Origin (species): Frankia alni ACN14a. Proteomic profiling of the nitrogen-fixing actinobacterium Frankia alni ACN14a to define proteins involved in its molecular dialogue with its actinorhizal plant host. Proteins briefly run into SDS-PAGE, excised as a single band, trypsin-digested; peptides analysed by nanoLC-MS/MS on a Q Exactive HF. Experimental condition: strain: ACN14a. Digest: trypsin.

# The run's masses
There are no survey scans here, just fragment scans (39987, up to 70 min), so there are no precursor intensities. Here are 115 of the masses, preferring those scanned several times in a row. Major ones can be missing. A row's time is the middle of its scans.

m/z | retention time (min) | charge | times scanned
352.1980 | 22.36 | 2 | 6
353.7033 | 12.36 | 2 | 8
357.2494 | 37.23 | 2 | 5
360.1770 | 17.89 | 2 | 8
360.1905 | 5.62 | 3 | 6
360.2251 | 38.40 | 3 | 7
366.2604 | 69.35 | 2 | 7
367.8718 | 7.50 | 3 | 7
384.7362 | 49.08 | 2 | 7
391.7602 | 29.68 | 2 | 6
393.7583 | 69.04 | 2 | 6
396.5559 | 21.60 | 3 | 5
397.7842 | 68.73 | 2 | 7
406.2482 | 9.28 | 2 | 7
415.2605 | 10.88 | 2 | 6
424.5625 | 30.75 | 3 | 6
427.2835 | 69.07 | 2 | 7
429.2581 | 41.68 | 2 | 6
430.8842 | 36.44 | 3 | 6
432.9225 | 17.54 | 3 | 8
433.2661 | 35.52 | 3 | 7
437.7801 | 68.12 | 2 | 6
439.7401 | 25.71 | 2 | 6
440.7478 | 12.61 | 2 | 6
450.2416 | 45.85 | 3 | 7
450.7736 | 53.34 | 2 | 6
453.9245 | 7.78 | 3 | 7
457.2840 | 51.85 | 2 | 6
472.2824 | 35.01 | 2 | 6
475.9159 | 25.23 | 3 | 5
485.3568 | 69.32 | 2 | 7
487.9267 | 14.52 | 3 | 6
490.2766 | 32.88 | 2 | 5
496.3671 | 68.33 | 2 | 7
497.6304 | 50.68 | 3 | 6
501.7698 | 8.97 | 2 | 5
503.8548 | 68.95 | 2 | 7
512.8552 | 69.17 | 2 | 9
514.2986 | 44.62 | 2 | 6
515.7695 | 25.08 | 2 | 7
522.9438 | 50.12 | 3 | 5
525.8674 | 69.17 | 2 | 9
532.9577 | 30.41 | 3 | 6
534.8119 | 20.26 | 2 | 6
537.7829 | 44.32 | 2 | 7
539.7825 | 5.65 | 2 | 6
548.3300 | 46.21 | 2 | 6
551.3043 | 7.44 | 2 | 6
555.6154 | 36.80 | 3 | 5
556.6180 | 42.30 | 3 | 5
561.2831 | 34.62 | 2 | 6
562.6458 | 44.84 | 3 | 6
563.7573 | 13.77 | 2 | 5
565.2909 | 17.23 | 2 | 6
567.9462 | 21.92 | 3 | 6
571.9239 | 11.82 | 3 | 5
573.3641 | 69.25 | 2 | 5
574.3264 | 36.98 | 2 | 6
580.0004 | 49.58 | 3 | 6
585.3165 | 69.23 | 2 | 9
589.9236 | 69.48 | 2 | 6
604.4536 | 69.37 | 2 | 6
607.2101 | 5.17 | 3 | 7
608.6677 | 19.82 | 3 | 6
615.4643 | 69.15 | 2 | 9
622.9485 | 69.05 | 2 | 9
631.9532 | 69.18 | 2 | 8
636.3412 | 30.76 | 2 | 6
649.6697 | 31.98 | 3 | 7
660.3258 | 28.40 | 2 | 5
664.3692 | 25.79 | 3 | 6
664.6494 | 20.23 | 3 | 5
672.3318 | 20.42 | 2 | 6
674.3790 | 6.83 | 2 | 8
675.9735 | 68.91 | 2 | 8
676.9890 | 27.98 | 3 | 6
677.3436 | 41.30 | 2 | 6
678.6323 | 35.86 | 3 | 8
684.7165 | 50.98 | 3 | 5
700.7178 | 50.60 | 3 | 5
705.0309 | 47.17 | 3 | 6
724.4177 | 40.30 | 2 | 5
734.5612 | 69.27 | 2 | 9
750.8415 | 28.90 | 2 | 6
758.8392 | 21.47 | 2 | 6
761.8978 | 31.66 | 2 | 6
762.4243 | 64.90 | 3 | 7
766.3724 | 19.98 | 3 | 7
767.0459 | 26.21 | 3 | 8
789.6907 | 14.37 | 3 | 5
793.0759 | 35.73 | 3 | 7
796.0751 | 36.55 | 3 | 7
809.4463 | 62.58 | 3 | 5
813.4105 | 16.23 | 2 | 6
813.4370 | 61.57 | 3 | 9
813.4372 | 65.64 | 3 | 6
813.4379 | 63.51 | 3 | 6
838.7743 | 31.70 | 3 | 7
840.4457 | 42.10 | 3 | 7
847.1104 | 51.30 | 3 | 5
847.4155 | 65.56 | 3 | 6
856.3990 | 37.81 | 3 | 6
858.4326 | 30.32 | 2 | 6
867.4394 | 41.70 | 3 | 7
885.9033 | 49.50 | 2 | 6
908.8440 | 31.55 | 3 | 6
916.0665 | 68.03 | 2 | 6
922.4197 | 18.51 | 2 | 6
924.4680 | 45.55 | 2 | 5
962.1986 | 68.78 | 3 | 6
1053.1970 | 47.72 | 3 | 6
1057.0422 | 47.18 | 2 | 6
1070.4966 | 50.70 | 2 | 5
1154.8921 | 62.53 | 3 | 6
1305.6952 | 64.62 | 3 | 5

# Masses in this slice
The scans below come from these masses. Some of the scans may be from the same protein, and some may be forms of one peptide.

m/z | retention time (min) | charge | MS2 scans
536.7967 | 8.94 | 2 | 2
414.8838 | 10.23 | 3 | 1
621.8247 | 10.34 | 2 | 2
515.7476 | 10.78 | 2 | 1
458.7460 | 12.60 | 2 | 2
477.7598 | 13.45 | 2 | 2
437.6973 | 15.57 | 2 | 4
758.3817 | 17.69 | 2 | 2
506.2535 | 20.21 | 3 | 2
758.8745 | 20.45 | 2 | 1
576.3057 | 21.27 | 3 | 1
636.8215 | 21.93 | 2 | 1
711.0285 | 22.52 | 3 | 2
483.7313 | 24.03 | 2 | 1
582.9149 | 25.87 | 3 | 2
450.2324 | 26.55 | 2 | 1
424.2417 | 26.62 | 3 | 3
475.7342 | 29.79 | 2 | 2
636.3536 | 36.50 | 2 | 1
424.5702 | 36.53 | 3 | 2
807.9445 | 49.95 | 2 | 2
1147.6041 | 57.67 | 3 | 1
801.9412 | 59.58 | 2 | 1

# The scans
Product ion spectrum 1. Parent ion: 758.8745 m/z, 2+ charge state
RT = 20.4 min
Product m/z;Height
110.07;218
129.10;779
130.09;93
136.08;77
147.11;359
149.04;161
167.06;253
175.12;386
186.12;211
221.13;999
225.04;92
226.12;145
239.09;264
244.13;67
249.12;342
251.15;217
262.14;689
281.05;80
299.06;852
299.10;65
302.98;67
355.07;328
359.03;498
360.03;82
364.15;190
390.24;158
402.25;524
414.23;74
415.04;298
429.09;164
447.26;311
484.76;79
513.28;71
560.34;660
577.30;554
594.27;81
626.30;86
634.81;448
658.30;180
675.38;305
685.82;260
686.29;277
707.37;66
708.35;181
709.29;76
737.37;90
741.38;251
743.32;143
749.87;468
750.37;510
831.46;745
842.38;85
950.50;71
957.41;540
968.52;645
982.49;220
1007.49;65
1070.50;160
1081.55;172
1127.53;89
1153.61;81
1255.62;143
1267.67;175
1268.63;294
Fragment assignments: y1 = 147.11, y2 = 262.14, y3 = 390.24, y4 = 447.26, y5 = 560.34, y6 = 675.38, y8 = 831.46, y9 = 968.52, y9^2 = 484.76, y11 = 1153.61, y11^2 = 577.30, y12 = 1268.63, y12^2 = 634.81, y13^2 = 708.35, b2 = 249.12, b3 = 364.15, b6 = 686.29, b7 = 743.32, b8 = 842.38, b9 = 957.41, b10 = 1070.50, b11 = 1127.53, b12 = 1255.62, b13^2 = 685.82, y1-H2O = 129.10, y1-NH3 = 130.09, y2-H2O = 244.13, y9-H2O = 950.50, y12-NH3^2 = 626.30, a2 = 221.13, a6 = 658.30, parent-H2O^2 = 749.87, parent-NH3^2 = 750.37, int GK = 186.12, int DLGK = 414.23, imm(H) = 110.07
Best hit: TFN(+0.98)GQHGVDLGKDK [high, 99%]

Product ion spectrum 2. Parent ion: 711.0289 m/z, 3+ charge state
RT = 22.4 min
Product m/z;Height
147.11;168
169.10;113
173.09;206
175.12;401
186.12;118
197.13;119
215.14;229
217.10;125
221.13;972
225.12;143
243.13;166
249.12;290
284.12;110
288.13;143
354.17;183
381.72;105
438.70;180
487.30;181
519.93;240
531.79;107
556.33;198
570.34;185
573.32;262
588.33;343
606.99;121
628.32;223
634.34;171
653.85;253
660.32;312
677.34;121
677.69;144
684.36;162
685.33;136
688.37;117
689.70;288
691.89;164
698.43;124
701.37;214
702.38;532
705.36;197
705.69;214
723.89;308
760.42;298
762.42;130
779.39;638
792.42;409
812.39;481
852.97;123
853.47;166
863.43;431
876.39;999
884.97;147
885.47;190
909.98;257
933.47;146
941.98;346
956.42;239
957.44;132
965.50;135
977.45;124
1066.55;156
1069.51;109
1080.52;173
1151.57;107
Fragment assignments: y1 = 175.12, y4 = 487.30, y5 = 634.34, y6 = 762.42, y6^2 = 381.72, y9^2 = 531.79, y10^2 = 588.33, y13^2 = 723.89, y14^2 = 792.42, y16^2 = 884.97, y17^2 = 941.98, b2 = 249.12, b9 = 956.42, b10 = 1069.51, b13^2 = 685.33, y5-CH4SO = 570.34, y6-CH4SO = 698.43, y10-CH4SO^2 = 556.33, y13-CH4SO^2 = 691.89, y14-CH4SO^2 = 760.42, y16-CH4SO^2 = 852.97, y17-CH4SO^2 = 909.98, y17-NH3^2 = 933.47, a2 = 221.13, parent-CH4SO^3 = 689.70, parent-NH3^3 = 705.36, y16-CH4SO^2 iso1 = 853.47, y16^2 iso1 = 885.47
Best hit: TFNGQHGVDLGKDKM(+15.99)ALQR [high, 99%]

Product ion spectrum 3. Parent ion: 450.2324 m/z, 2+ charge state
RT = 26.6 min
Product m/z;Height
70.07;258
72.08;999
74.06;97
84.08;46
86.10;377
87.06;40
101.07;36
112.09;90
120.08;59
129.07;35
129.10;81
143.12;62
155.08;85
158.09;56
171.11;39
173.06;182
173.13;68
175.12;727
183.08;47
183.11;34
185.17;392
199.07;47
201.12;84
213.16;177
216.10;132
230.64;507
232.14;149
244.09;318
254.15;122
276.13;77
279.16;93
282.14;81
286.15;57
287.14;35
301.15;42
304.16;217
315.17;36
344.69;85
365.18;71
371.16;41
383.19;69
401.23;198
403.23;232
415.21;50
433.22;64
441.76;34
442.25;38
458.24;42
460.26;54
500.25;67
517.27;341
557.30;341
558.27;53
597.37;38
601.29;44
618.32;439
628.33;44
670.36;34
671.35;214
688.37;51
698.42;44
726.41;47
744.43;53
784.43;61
Fragment assignments: y1 = 175.12, y2 = 304.16, y3 = 403.23, y4 = 517.27, y5 = 618.32, b2 = 183.08, b3 = 282.14, b4 = 383.19, y1-NH3 = 158.09, y2-H2O = 286.15, y2-NH3 = 287.14, y4-NH3 = 500.25, y5-NH3 = 601.29, y5-NH3^2 = 301.15, b4-H2O = 365.18, a2 = 155.08, a3 = 254.15, int AV-CO = 143.12, int AV = 171.11, int VT-CO = 173.13, int VT-H2O = 183.11, int VT = 201.12, int TN = 216.10, int VTN = 315.17, imm(V) = 72.08, imm(T) = 74.06, imm(N) = 87.06, imm(Q) = 101.07, imm(R-NH3) = 112.09
Best hit: (-17.03)-QAVTNVER [high, 99%]

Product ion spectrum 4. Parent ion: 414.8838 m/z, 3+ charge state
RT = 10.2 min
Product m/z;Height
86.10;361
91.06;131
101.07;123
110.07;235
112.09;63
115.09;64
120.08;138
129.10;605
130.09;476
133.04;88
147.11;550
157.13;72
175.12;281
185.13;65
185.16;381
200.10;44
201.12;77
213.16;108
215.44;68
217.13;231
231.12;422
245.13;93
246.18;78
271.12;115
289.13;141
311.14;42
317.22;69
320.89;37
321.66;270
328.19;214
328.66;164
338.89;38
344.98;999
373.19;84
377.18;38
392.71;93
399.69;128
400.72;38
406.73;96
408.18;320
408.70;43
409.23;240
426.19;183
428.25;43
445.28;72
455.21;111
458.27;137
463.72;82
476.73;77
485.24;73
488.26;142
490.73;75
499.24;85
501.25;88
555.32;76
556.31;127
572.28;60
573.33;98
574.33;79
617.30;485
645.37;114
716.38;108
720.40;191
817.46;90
Fragment assignments: y1 = 147.11, y2 = 246.18, y3 = 317.22, y4 = 445.28, y5 = 573.33, y6 = 720.40, y7 = 817.46, y7^2 = 409.23, b2 = 289.13, b3 = 426.19, b6^2 = 399.69, b7^2 = 463.72, b8^2 = 499.24, y1-H2O = 129.10, y1-NH3 = 130.09, y4-NH3 = 428.25, y5-NH3 = 556.31, y7-NH3^2 = 400.72, b2-H2O = 271.12, b3-H2O = 408.18, b7-NH3^2 = 455.21, b8-NH3^2 = 490.73, a1 = 133.04, int PFQ = 373.19, int PFQQA = 572.28, imm(Q) = 101.07, imm(H) = 110.07, imm(F) = 120.08
Best hit: C(+57.02)KHPFQQAVK [high, 99%]

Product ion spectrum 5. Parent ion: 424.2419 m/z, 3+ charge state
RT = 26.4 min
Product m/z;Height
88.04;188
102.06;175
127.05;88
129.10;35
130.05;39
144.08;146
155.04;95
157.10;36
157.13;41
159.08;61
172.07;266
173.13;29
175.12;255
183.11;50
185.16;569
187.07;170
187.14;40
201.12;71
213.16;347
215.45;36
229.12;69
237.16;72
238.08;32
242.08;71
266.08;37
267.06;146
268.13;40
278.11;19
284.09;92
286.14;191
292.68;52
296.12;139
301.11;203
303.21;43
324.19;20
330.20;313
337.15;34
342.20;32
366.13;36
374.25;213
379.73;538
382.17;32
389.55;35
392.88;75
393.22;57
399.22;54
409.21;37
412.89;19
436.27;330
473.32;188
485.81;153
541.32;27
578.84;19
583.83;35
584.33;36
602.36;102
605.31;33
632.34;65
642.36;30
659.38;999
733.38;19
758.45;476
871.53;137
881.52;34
Fragment assignments: y1 = 175.12, y2 = 303.21, y3 = 374.25, y4 = 473.32, y4^2 = 237.16, y5 = 602.36, y6 = 659.38, y6^2 = 330.20, y7 = 758.45, y7^2 = 379.73, y8 = 871.53, y8^2 = 436.27, y9^2 = 485.81, y11^2 = 578.84, b2 = 172.07, b3 = 301.11, y5-H2O^2 = 292.68, y10-H2O^2 = 541.32, b2-NH3 = 155.04, b3-NH3 = 284.09, b4-H2O = 382.17, a2 = 144.08, int VG-CO = 129.10, int VG = 157.10, int GE-CO = 159.08, int VL-CO = 185.16, int GE = 187.07, int EV-CO = 201.12, int VL = 213.16, int EV = 229.12, int GEV-H2O = 268.13, int GEV = 286.14, int EVL-H2O = 324.19, int EVL = 342.20, int GEVL = 399.22, imm(E) = 102.06
Best hit: NGEVLVGEVAKR [high, 99%]

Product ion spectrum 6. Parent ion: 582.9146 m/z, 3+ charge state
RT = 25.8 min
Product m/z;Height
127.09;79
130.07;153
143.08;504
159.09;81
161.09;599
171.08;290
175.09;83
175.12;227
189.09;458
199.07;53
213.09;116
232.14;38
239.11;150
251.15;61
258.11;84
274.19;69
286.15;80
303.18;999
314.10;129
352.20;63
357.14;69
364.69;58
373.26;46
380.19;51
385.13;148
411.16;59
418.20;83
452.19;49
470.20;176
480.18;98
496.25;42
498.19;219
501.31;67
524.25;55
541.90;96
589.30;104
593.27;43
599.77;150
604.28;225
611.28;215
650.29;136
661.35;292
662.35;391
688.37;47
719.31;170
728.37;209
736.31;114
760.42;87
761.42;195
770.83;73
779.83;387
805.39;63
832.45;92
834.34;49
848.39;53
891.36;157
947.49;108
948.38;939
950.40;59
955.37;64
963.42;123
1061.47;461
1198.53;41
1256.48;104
Fragment assignments: y1 = 175.12, y2 = 303.18, y3 = 418.20, y4 = 604.28, y5 = 719.31, y6 = 834.34, y7 = 891.36, y8 = 948.38, y9 = 1061.47, y10 = 1198.53, y10^2 = 599.77, y11^2 = 650.29, y13^2 = 736.31, y14^2 = 779.83, b2 = 189.09, y2-NH3 = 286.15, y14-H2O^2 = 770.83, b2-H2O = 171.08, b3-H2O = 258.11, a2 = 161.09, int TH = 239.11, int HL = 251.15, int THL = 352.20, int GDTH = 411.16, imm(W) = 159.09
Best hit: STSGDTHLGGDDWDQR [high, 99%]
Likely interfering peptide: ESDAVC(+57.02)QVVR/2 at m/z 581.78, with y2 = 274.19, y3 = 373.26, y4 = 501.31, y5 = 661.35, y6 = 760.42

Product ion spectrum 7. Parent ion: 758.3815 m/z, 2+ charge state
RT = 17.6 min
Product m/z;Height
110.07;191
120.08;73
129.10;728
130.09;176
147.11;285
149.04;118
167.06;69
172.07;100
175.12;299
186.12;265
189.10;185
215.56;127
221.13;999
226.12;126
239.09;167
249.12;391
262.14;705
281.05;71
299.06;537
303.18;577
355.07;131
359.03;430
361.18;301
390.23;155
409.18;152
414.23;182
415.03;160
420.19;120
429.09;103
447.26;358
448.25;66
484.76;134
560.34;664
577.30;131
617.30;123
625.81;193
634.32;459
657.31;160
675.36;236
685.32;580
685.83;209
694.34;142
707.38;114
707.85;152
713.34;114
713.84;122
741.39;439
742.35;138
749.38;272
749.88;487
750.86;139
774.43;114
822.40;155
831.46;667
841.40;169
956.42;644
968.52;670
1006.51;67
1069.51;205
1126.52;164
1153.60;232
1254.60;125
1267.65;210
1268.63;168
Relative to scan 1, the neutral mass is about 0.99 Da lighter. The peaks in common include scan 1's y4, y5, y6, y8, y9, y9^2, y11 and y11^2. Moved by the same mass: that scan's b6 to 685.32, b8 to 841.40, b9 to 956.42, b10 to 1069.51, b11 to 1126.52.
Fragment assignments: y1 = 147.11, y2 = 262.14, y3 = 390.23, y4 = 447.26, y5 = 560.34, y6 = 675.36, y7 = 774.43, y8 = 831.46, y9 = 968.52, y9^2 = 484.76, y11 = 1153.60, y11^2 = 577.30, y12 = 1267.65, y12^2 = 634.32, y13^2 = 707.85, b2 = 249.12, b4 = 420.19, b6 = 685.32, b8 = 841.40, b9 = 956.42, b10 = 1069.51, b11 = 1126.52, b12 = 1254.60, y1-H2O = 129.10, y1-NH3 = 130.09, y12-NH3^2 = 625.81, a2 = 221.13, a6 = 657.31, parent-H2O^2 = 749.38, parent-NH3^2 = 749.88, int NG = 172.07, int GK = 186.12, int HGVD = 409.18, int DLGK = 414.23, imm(H) = 110.07, imm(F) = 120.08
Best hit: TFNGQHGVDLGKDK [high, 99%]

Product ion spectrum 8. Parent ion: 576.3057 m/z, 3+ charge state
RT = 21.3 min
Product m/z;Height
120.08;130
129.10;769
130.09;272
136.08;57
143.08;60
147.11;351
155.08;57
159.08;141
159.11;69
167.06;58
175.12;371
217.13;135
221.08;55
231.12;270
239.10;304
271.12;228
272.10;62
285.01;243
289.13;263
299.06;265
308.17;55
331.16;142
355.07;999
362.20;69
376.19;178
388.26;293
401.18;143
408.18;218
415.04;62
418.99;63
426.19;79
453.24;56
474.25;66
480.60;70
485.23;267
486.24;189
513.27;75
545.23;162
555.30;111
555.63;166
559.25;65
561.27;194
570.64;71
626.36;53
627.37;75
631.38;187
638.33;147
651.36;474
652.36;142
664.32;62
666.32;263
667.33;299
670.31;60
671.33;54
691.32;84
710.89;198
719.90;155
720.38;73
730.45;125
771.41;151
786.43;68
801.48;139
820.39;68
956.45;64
Compared with scan 4, this peptide measures about 484.27 Da heavier. The peaks in common include that scan's b2, b3 and y1. Shifted by that mass, divided by the ion's charge: scan 4's y2 to 730.45 (y7 here), y3 to 801.48 (y8 here), y7^2 to 651.36 (y12^2 here).
Fragment assignments: y1 = 147.11, y3^2 = 159.11, y4 = 388.26, y6 = 631.38, y7 = 730.45, y8 = 801.48, y12^2 = 651.36, y13^2 = 719.90, b2 = 289.13, b3 = 426.19, b5 = 670.31, y1-H2O = 129.10, y1-NH3 = 130.09, y13-H2O^2 = 710.89, b2-H2O = 271.12, b2-NH3 = 272.10, b3-H2O = 408.18, parent-NH3^3 = 570.64, imm(F) = 120.08
Best hit: C(+57.02)KHPFQQAVKDAGIK [high, 99%]

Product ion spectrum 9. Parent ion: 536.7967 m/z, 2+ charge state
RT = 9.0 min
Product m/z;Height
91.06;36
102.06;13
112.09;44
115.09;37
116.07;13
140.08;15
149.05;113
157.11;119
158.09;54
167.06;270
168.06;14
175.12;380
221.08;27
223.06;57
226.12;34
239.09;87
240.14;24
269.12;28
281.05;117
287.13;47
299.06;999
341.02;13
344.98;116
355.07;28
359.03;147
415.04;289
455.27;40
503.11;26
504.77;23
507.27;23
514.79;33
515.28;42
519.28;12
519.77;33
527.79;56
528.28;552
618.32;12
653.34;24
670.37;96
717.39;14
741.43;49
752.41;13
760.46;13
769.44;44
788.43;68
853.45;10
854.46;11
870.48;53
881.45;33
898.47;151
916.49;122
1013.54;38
Against scan 3, this peptide measures about 173.13 Da heavier. Recurring here: that scan's y1 and y5. Shifted by that mass: scan 3's b3 to 455.27 (b4 here).
Fragment assignments: y1 = 175.12, y5 = 618.32, y6 = 717.39, y7 = 788.43, y8 = 916.49, b4 = 455.27, b6 = 670.37, b7 = 769.44, b8 = 898.47, y1-H2O = 157.11, y1-NH3 = 158.09, y2-NH3 = 287.13, b6-NH3 = 653.34, b7-NH3 = 752.41, b8-NH3 = 881.45, a7 = 741.43, a8 = 870.48, parent-H2O^2 = 527.79, parent-NH3^2 = 528.28, imm(E) = 102.06, imm(R-NH3) = 112.09
Best hit: RQAVTNVER [high, 99%]

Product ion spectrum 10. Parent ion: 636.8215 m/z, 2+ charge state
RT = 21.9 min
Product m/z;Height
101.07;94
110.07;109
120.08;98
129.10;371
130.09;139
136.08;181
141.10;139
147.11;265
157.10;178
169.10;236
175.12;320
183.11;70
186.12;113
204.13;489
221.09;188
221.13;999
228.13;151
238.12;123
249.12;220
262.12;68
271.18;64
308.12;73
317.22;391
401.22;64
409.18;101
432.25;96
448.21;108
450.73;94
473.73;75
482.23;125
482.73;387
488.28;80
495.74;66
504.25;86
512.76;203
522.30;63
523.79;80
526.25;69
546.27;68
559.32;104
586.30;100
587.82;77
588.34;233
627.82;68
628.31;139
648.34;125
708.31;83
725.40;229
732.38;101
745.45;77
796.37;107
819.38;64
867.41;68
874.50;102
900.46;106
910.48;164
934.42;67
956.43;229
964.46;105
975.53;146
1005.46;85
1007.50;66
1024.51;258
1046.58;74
Compared with scan 7, the neutral mass is about 243.12 Da lighter. Shared peaks include that scan's b2, b9 and y1. Shifted by that mass: scan 7's y4 to 204.13 (y2 here), y5 to 317.22 (y3 here), y6 to 432.25 (y4 here), y8 to 588.34 (y6 here), y9 to 725.40 (y7 here).
Fragment assignments: y1 = 147.11, y2 = 204.13, y3 = 317.22, y4 = 432.25, y6 = 588.34, y7 = 725.40, y9 = 910.48, y10 = 1024.51, y10^2 = 512.76, y11^2 = 586.30, b2 = 249.12, b9 = 956.43, y1-H2O = 129.10, y1-NH3 = 130.09, y2-H2O = 186.12, y10-NH3 = 1007.50, y10-NH3^2 = 504.25, b10-H2O^2 = 526.25, a2 = 221.13, parent-H2O^2 = 627.82, parent-NH3^2 = 628.31, int GV = 157.10, int FN = 262.12, int HGVD = 409.18, imm(Q) = 101.07, imm(H) = 110.07, imm(F) = 120.08
Best hit: TFNGQHGVDLGK [high, 99%]

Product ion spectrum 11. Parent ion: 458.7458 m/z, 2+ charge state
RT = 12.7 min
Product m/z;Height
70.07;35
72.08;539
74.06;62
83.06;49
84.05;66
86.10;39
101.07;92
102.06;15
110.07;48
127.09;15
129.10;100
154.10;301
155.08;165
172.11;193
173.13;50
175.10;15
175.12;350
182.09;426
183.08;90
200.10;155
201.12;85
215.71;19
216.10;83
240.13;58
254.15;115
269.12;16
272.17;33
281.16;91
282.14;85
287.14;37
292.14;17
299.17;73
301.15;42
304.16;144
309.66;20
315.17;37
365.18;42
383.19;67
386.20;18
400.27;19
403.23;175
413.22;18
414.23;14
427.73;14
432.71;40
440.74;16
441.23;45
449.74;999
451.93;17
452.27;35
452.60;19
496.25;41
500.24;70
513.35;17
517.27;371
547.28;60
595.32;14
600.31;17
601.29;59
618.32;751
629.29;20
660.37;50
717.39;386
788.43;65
Compared with scan 3, the neutral mass is about 17.03 Da heavier. The peaks in common include that scan's y1, y2, y3, y4 and y5. Moved by the same mass: that scan's b2 to 200.10, b3 to 299.17.
Fragment assignments: y1 = 175.12, y2 = 304.16, y3 = 403.23, y4 = 517.27, y5 = 618.32, y5^2 = 309.66, y6 = 717.39, y7 = 788.43, b2 = 200.10, b3 = 299.17, y2-NH3 = 287.14, y3-NH3 = 386.20, y4-NH3 = 500.24, y5-H2O = 600.31, y5-NH3 = 601.29, y5-NH3^2 = 301.15, b2-H2O = 182.09, b2-NH3 = 183.08, b3-H2O = 281.16, b3-NH3 = 282.14, b4-NH3 = 383.19, b5-H2O = 496.25, b6-H2O = 595.32, a1 = 101.07, a2 = 172.11, parent-H2O^2 = 449.74, int VT-CO = 173.13, int VT = 201.12, int TN = 216.10, int VTN = 315.17, imm(V) = 72.08, imm(T) = 74.06, imm(E-H2O) = 84.05, imm(E) = 102.06
Best hit: QAVTNVER [high, 99%]

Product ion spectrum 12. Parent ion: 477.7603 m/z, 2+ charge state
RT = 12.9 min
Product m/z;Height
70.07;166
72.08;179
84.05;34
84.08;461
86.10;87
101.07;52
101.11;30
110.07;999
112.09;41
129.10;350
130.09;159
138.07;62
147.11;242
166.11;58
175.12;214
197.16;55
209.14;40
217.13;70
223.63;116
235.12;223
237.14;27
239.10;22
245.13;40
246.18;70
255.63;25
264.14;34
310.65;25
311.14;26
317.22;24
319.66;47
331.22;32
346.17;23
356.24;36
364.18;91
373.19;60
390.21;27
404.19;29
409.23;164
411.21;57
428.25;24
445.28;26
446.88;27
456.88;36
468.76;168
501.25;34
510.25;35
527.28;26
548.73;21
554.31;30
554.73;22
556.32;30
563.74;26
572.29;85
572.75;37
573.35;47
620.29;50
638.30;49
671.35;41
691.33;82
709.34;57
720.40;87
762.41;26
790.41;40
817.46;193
Compared with scan 4, the neutral mass is about 288.12 Da lighter. Recurring here: that scan's y1, y2, y3, y4, y6, y7 and y7^2. Moved by the same mass, divided by the ion's charge: that scan's b6^2 to 255.63 (b4^2 here), b7^2 to 319.66 (b5^2 here).
Fragment assignments: y1 = 147.11, y2 = 246.18, y3 = 317.22, y4 = 445.28, y6 = 720.40, y7 = 817.46, y7^2 = 409.23, b2 = 235.12, b4 = 510.25, b4^2 = 255.63, b5 = 638.30, b5^2 = 319.66, b6 = 709.34, y1-H2O = 129.10, y1-NH3 = 130.09, y4-NH3 = 428.25, y5-NH3 = 556.32, b3-H2O = 364.18, b5-H2O = 620.29, b5-H2O^2 = 310.65, b5-NH3^2 = 311.14, b6-H2O = 691.33, b6-H2O^2 = 346.17, b7-H2O = 790.41, parent-H2O^2 = 468.76, int PF-CO = 217.13, int PF = 245.13, int PFQ = 373.19, int FQQ = 404.19, int PFQQ = 501.25, int PFQQA = 572.29, int PFQQAV = 671.35, imm(P) = 70.07, imm(V) = 72.08, imm(Q-NH3) = 84.05, imm(K-NH3) = 84.08, imm(Q) = 101.07, imm(K) = 101.11, imm(H) = 110.07
Best hit: HPFQQAVK [high, 99%]

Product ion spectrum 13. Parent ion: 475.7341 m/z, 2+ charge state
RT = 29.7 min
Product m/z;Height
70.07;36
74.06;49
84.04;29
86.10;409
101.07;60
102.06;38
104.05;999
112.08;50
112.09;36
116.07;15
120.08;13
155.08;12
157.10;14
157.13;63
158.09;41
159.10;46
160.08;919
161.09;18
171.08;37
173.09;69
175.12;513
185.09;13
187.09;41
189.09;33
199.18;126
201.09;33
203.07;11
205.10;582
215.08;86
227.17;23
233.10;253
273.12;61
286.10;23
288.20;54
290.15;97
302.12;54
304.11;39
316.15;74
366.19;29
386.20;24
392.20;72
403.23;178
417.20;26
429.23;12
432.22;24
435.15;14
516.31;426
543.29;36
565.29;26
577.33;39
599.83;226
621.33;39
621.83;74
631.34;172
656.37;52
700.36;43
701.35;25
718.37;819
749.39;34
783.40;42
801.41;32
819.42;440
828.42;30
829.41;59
Fragment assignments: y1 = 175.12, y2 = 290.15, y3 = 403.23, y4 = 516.31, y5 = 631.34, y6 = 718.37, y7 = 819.42, b2 = 233.10, b4 = 435.15, y1-NH3 = 158.09, y2-NH3 = 273.12, y3-NH3 = 386.20, y6-H2O = 700.36, y6-NH3 = 701.35, y7-H2O = 801.41, b2-H2O = 215.08, b3-H2O = 302.12, a2 = 205.10, int TS-CO = 161.09, int TS-H2O = 171.08, int TS = 189.09, int LI-CO = 199.18, int SD = 203.07, int LI = 227.17, int TSD-H2O = 286.10, int TSD = 304.11, int SDL = 316.15, int TSDL = 417.20, int SDLI = 429.23, imm(T) = 74.06, imm(L/I) = 86.10, imm(M) = 104.05, imm(R-NH3) = 112.09
Best hit: MTSDLIDR [high, 99%]

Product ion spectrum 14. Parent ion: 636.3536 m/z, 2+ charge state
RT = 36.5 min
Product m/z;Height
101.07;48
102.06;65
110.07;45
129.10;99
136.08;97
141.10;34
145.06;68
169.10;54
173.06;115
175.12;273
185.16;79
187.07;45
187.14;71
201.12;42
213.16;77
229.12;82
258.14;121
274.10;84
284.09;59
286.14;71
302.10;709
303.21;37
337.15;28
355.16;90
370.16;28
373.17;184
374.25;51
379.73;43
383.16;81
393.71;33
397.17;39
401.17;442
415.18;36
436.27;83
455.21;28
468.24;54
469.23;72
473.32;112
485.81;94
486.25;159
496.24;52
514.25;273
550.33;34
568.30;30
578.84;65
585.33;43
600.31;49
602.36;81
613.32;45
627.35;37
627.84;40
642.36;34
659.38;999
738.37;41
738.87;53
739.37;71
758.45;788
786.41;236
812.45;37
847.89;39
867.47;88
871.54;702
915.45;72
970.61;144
Compared with scan 5, the neutral mass is about 0.99 Da heavier. Recurring here: that scan's y5, y6, y7, y7^2, y8, y8^2, y9^2 and y11^2. Shifted by that mass: scan 5's b2 to 173.06, b3 to 302.10.
Fragment assignments: y1 = 175.12, y2 = 303.21, y3 = 374.25, y4 = 473.32, y5 = 602.36, y6 = 659.38, y7 = 758.45, y7^2 = 379.73, y8 = 871.54, y8^2 = 436.27, y9 = 970.61, y9^2 = 485.81, y10^2 = 550.33, y11^2 = 578.84, b2 = 173.06, b3 = 302.10, b4 = 401.17, b5 = 514.25, b6 = 613.32, y5-NH3 = 585.33, y6-NH3 = 642.36, b3-H2O = 284.09, b4-H2O = 383.16, b5-H2O = 496.24, a2 = 145.06, a3 = 274.10, a4 = 373.17, parent-H2O^2 = 627.35, parent-NH3^2 = 627.84, int VL-CO = 185.16, int GE = 187.07, int EV-CO = 201.12, int VL = 213.16, int EV = 229.12, int GEV = 286.14, imm(E) = 102.06
Best hit: N(+0.98)GEVLVGEVAKR [high, 99%]

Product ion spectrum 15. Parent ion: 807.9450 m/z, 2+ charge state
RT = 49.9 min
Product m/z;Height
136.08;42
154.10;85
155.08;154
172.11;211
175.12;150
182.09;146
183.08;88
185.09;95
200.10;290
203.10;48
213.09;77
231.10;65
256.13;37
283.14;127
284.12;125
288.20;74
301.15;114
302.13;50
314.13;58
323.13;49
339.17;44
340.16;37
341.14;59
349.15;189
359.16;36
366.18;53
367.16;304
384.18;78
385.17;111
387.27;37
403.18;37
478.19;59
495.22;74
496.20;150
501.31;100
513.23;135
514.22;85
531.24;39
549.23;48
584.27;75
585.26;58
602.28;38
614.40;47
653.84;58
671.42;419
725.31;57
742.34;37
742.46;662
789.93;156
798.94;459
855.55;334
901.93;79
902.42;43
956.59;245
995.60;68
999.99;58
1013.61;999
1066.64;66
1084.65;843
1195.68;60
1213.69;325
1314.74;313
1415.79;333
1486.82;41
Fragment assignments: y1 = 175.12, y2 = 288.20, y3 = 387.27, y4 = 501.31, y5 = 614.40, y6 = 671.42, y7 = 742.46, y8 = 855.55, y9 = 956.59, y10 = 1013.61, y11 = 1084.65, y12 = 1213.69, y13 = 1314.74, y14 = 1415.79, y15 = 1486.82, b2 = 200.10, b3 = 301.15, b5 = 531.24, b6 = 602.28, y10-H2O = 995.60, y11-H2O = 1066.64, y12-H2O = 1195.68, b2-H2O = 182.09, b2-NH3 = 183.08, b3-H2O = 283.14, b3-NH3 = 284.12, b4-H2O = 384.18, b4-NH3 = 385.17, b5-H2O = 513.23, b5-NH3 = 514.22, b6-H2O = 584.27, b6-NH3 = 585.26, b8-H2O = 742.34, a2 = 172.11, parent-H2O^2 = 798.94, int TT-H2O = 185.09, int TT = 203.10, int TE-H2O = 213.09, int TE = 231.10, int TEA = 302.13, int TEAG = 359.16, int ATTE = 403.18
Best hit: QATTEAGTIAGLNVLR [high, 99%]

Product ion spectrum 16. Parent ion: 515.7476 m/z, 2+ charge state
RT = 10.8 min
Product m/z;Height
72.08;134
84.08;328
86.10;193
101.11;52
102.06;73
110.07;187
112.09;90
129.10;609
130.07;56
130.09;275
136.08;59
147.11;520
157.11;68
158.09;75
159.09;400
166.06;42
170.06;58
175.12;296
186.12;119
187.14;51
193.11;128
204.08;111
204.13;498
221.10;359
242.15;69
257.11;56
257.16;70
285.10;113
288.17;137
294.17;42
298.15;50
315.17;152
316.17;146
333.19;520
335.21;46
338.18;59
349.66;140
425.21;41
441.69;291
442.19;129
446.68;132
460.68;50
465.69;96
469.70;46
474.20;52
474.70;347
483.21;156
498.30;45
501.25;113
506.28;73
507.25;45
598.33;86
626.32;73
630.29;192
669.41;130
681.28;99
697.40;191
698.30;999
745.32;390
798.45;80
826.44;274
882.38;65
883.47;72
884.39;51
Fragment assignments: y1 = 147.11, y2 = 333.19, b2 = 294.17, b3 = 425.21, b6 = 698.30, b6^2 = 349.66, b7 = 884.39, y1-H2O = 129.10, y1-NH3 = 130.09, y2-NH3 = 316.17, b6-NH3 = 681.28, imm(K-NH3) = 84.08, imm(K) = 101.11, imm(H) = 110.07, imm(R-NH3) = 112.09, imm(W) = 159.09
Best hit: RHMGTDWK [high, 98%]
Likely interfering peptide: M(+15.99)HDEYYR/2 at m/z 515.21, with y1 = 175.12, b2 = 285.10, y2 = 338.18, y3 = 501.25, y4 = 630.29, y5 = 745.32, y6 = 882.38

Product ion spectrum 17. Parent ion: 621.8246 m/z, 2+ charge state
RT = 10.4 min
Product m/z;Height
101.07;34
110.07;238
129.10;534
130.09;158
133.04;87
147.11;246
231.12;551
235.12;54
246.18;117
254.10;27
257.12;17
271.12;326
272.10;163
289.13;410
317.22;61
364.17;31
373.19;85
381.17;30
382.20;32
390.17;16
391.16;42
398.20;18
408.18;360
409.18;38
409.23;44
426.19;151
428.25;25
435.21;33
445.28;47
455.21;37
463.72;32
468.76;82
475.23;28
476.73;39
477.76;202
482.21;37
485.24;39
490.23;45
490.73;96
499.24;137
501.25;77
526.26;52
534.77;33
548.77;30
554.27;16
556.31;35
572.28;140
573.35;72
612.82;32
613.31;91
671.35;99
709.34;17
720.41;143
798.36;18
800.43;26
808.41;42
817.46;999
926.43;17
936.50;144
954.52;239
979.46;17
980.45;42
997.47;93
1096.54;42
The same neutral mass as scan 4, in a different charge state and at about the same time. Shared peaks include scan 4's b8^2, y1, y2, y3, y4, y6, y7 and y7^2.
Fragment assignments: y1 = 147.11, y2 = 246.18, y3 = 317.22, y4 = 445.28, y6 = 720.41, y7 = 817.46, y7^2 = 409.23, y8 = 954.52, y8^2 = 477.76, b2 = 289.13, b3 = 426.19, b6 = 798.36, b7 = 926.43, b7^2 = 463.72, b8 = 997.47, b8^2 = 499.24, b9 = 1096.54, b9^2 = 548.77, y1-H2O = 129.10, y1-NH3 = 130.09, y4-NH3 = 428.25, y5-NH3 = 556.31, y7-NH3 = 800.43, b2-H2O = 271.12, b2-NH3 = 272.10, b3-H2O = 408.18, b7-NH3^2 = 455.21, b8-H2O = 979.46, b8-NH3 = 980.45, b8-H2O^2 = 490.23, b8-NH3^2 = 490.73, a1 = 133.04, a3 = 398.20, parent-H2O^2 = 612.82, parent-NH3^2 = 613.31, int HP = 235.12, int QQ = 257.12, int PFQ = 373.19, int FQQA = 475.23, int PFQQ = 501.25, int PFQQA = 572.28, int PFQQAV = 671.35, imm(Q) = 101.07, imm(H) = 110.07
Best hit: C(+57.02)KHPFQQAVK [high, 99%]

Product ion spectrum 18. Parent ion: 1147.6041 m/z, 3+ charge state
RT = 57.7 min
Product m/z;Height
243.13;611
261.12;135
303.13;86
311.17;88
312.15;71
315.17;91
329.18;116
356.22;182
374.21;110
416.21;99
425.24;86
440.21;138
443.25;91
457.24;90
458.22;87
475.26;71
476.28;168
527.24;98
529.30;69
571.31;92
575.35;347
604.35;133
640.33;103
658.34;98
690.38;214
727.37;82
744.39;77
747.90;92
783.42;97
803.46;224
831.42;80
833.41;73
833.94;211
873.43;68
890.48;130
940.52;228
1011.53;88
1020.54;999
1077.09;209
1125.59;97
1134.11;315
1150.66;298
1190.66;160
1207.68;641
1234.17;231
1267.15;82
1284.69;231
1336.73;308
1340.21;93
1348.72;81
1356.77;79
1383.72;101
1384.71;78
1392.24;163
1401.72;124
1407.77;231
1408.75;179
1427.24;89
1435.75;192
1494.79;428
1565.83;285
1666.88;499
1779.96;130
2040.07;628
Fragment assignments: y4 = 476.28, y5 = 575.35, y6 = 690.38, y7 = 803.46, y8 = 940.52, y10 = 1150.66, y11 = 1207.68, y11^2 = 604.35, y12 = 1336.73, y13 = 1407.77, y14 = 1494.79, y14^2 = 747.90, y15 = 1565.83, y15^2 = 783.42, y16 = 1666.88, y16^2 = 833.94, y17 = 1779.96, y17^2 = 890.48, y19 = 2040.07, y19^2 = 1020.54, y20^2 = 1077.09, y21^2 = 1134.11, y22^2 = 1190.66, y23^2 = 1234.17, y24^2 = 1284.69, y25^2 = 1348.72, y26^2 = 1392.24, y27^2 = 1435.75, b2 = 243.13, b3 = 356.22, b4 = 443.25, b5 = 571.31, b6 = 658.34, b8 = 873.43, b13 = 1401.72, y19-H2O^2 = 1011.53, y21-NH3^2 = 1125.59, y25-NH3^2 = 1340.21, y27-NH3^2 = 1427.24, b4-H2O = 425.24, b6-H2O = 640.33, b7-H2O = 727.37, b13-H2O = 1383.72, b13-NH3 = 1384.71, int PY = 261.12, int SQS = 303.13, int LSQ-H2O = 311.17, int SIN = 315.17, int LSQ = 329.18, int LPY = 374.21, int LSQS = 416.21, int ELSQ = 458.22, int PYIT = 475.26
Best hit: IELSQSSQTSINLPYITASAEGPLHLDVSLTR [high, 99%]

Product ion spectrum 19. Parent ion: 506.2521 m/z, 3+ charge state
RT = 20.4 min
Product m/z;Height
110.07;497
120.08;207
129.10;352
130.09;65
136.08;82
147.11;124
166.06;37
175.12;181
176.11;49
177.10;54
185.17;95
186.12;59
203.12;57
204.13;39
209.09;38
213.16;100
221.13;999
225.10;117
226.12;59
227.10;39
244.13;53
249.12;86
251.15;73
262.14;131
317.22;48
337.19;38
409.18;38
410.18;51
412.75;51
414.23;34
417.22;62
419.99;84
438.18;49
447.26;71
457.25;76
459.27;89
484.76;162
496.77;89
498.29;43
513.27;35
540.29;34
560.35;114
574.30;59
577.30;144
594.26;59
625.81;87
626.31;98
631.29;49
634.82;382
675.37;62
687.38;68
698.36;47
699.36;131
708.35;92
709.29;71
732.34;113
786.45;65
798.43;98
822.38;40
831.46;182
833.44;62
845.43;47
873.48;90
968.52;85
Same neutral mass as scan 1, in a different charge state and at about the same time. The peaks in common include that scan's y5, y6, y8, y9, y9^2, y11^2, y12^2 and y13^2.
Fragment assignments: y1 = 147.11, y2 = 262.14, y4 = 447.26, y5 = 560.35, y6 = 675.37, y8 = 831.46, y9 = 968.52, y9^2 = 484.76, y11^2 = 577.30, y12^2 = 634.82, y13^2 = 708.35, b2 = 249.12, y1-H2O = 129.10, y1-NH3 = 130.09, y2-H2O = 244.13, y12-H2O^2 = 625.81, y12-NH3^2 = 626.31, a2 = 221.13, int GK = 186.12, int HGVD = 409.18, int DLGK = 414.23, imm(H) = 110.07, imm(F) = 120.08
Best hit: TFN(+0.98)GQHGVDLGKDK [high, 99%]

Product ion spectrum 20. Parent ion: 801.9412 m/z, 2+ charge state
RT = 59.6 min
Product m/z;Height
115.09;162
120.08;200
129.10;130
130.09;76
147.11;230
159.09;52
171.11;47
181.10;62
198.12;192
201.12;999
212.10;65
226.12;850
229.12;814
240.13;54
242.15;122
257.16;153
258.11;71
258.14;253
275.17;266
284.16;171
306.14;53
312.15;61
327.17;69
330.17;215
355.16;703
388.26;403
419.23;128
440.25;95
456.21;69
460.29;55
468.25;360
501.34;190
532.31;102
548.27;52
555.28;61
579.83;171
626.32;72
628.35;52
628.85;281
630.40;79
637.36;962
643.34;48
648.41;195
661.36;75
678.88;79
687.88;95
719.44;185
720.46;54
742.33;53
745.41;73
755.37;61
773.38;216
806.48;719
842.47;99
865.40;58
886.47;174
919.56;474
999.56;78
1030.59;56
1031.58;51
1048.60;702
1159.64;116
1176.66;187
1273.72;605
Fragment assignments: y1 = 147.11, y2 = 275.17, y3 = 388.26, y4 = 501.34, y5 = 648.41, y6 = 719.44, y7 = 806.48, y8 = 919.56, y9 = 1048.60, y10 = 1176.66, y11 = 1273.72, y11^2 = 637.36, y12^2 = 687.88, b2 = 229.12, b3 = 330.17, b5 = 555.28, y1-H2O = 129.10, y1-NH3 = 130.09, y2-H2O = 257.16, y2-NH3 = 258.14, y9-H2O = 1030.59, y9-NH3 = 1031.58, y10-NH3 = 1159.64, y10-H2O^2 = 579.83, y11-H2O^2 = 628.35, y11-NH3^2 = 628.85, y12-H2O^2 = 678.88, b3-H2O = 312.15, a2 = 201.12, int PQ-CO = 198.12, int PQ = 226.12, int LQ = 242.15, int QE = 258.11, int SAF = 306.14, int TPQ = 327.17, int PQE = 355.16, int ISAF = 419.23, int LTPQ = 440.25, int TPQE = 456.21, int PQEI = 468.25, int PQEISA = 626.32, imm(F) = 120.08
Best hit: DLTPQEISAFILQK [high, 99%]

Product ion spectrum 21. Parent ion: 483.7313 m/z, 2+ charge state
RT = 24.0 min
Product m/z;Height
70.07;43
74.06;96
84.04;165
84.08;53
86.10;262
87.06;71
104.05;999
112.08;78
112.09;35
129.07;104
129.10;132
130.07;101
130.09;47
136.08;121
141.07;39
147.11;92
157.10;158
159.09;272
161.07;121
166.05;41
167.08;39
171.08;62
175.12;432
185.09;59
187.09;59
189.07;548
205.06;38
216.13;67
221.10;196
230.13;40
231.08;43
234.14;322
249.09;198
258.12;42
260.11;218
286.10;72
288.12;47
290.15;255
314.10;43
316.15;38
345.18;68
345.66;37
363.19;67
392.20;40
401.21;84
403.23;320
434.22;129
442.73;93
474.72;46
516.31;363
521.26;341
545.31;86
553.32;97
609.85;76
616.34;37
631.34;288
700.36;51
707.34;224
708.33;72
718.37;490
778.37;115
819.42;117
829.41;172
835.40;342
Compared with scan 13, this peptide measures about 15.99 Da heavier. The peaks in common include that scan's y1, y2, y3, y4, y5, y6 and y7. Moved by the same mass: scan 13's b2 to 249.09.
Fragment assignments: y1 = 175.12, y2 = 290.15, y3 = 403.23, y4 = 516.31, y5 = 631.34, y6 = 718.37, y7 = 819.42, b2 = 249.09, y6-H2O = 700.36, y7-H2O^2 = 401.21, b2-CH4SO = 185.09, b2-H2O = 231.08, a2 = 221.10, parent-H2O^2 = 474.72, int SDL = 316.15, imm(T) = 74.06, imm(L/I) = 86.10, imm(M) = 104.05, imm(R-NH3) = 112.09
Best hit: M(+15.99)TSDLIDR [high, 99%]
Likely interfering peptide: MGAWSAESK/2 at m/z 483.72, with y1 = 147.11, b2 = 189.07, y2 = 234.14, b3 = 260.11, y3 = 363.19, y4 = 434.22, y5 = 521.26, y6 = 707.34, y7 = 778.37, y8 = 835.40

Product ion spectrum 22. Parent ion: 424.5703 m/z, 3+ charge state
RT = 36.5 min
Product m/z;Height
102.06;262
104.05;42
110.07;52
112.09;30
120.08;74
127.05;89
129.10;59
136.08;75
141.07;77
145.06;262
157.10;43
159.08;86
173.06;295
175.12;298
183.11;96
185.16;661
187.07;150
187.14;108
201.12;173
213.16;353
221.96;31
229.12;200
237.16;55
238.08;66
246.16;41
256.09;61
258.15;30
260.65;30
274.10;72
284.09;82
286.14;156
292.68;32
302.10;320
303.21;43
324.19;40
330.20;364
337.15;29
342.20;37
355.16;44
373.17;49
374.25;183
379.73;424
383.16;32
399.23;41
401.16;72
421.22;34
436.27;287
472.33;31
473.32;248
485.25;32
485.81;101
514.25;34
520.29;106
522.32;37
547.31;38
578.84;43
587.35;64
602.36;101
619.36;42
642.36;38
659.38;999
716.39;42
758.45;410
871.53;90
The same neutral mass as scan 14, in a different charge state and at about the same time. Recurring here: that scan's y5, y6, y7, y7^2, y8, y8^2, y9^2 and y11^2.
Fragment assignments: y1 = 175.12, y2 = 303.21, y3 = 374.25, y4 = 473.32, y4^2 = 237.16, y5 = 602.36, y6 = 659.38, y6^2 = 330.20, y7 = 758.45, y7^2 = 379.73, y8 = 871.53, y8^2 = 436.27, y9^2 = 485.81, y11^2 = 578.84, b2 = 173.06, b3 = 302.10, b4 = 401.16, b5 = 514.25, y5-H2O^2 = 292.68, b3-H2O = 284.09, b4-H2O = 383.16, a2 = 145.06, a3 = 274.10, a4 = 373.17, int VG-CO = 129.10, int VG = 157.10, int GE-CO = 159.08, int VL-CO = 185.16, int GE = 187.07, int EV-CO = 201.12, int VL = 213.16, int EV = 229.12, int GEV = 286.14, int EVL-H2O = 324.19, int EVL = 342.20, int GEVL = 399.23, imm(E) = 102.06, imm(R-NH3) = 112.09
Best hit: N(+0.98)GEVLVGEVAKR [high, 99%]

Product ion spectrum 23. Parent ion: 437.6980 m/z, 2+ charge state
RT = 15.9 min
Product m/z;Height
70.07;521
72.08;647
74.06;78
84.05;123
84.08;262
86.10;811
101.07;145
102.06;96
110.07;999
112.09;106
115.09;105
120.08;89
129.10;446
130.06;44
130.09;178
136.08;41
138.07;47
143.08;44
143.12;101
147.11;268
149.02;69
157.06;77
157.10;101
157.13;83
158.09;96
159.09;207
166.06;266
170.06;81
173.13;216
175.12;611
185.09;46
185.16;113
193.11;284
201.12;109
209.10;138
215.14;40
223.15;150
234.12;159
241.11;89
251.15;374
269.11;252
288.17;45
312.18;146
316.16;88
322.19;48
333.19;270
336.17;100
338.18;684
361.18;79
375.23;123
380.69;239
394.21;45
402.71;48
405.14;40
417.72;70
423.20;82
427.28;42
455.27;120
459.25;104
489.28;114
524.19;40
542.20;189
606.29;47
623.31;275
Compared with scan 16, the neutral mass is about 156.10 Da lighter. The peaks in common include that scan's y1 and y2. Shifted by that mass: scan 16's b3 to 269.11 (b2 here), b6 to 542.20 (b5 here).
Fragment assignments: y1 = 147.11, y2 = 333.19, y5 = 606.29, b2 = 269.11, b5 = 542.20, y1-H2O = 129.10, y1-NH3 = 130.09, y2-NH3 = 316.16, b5-H2O = 524.19, a2 = 241.11, int MGTD = 405.14, imm(T) = 74.06, imm(K-NH3) = 84.08, imm(H) = 110.07, imm(W) = 159.09
Best hit: HMGTDWK [fairly high, 95%]

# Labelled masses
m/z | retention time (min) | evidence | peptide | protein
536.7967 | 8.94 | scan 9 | RQAVTNVER | dnaK
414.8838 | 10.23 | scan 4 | C(+57.02)KHPFQQAVK | dnaK
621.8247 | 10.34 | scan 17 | C(+57.02)KHPFQQAVK | dnaK
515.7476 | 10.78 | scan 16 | RHMGTDWK | dnaK
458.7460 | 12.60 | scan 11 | QAVTNVER | dnaK
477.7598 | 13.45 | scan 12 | HPFQQAVK | dnaK
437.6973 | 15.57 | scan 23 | HMGTDWK | dnaK
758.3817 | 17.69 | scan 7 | TFNGQHGVDLGKDK | dnaK
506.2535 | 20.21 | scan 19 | TFN(+0.98)GQHGVDLGKDK | dnaK
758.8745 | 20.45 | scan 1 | TFN(+0.98)GQHGVDLGKDK | dnaK
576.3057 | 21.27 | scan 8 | C(+57.02)KHPFQQAVKDAGIK | dnaK
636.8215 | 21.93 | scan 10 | TFNGQHGVDLGK | dnaK
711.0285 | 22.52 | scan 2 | TFNGQHGVDLGKDKM(+15.99)ALQR | dnaK
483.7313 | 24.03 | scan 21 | M(+15.99)TSDLIDR | dnaK
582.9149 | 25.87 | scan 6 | STSGDTHLGGDDWDQR | dnaK
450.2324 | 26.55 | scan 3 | (-17.03)-QAVTNVER | dnaK
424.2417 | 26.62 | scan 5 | NGEVLVGEVAKR | dnaK
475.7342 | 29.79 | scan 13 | MTSDLIDR | dnaK
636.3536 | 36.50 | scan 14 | N(+0.98)GEVLVGEVAKR | dnaK
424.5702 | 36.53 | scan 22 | N(+0.98)GEVLVGEVAKR | dnaK
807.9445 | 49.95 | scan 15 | QATTEAGTIAGLNVLR | dnaK
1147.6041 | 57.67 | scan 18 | IELSQSSQTSINLPYITASAEGPLHLDVSLTR | dnaK
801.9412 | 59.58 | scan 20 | DLTPQEISAFILQK | dnaK

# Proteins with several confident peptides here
- Scans 1, 2, 3, 4, 5, 6, 7, 8, 9, 10, 11, 12, 13, 14, 15, 16, 17, 18, 19, 20, 21, 22 and 23: 16 peptides of Chaperone protein DnaK (dnaK, Q0RBC4). These scans cover residues 45-64, 71-78, 85-98, 128-143, 192-207, 215-233, 243-274 and 280-302 of its 609 residues.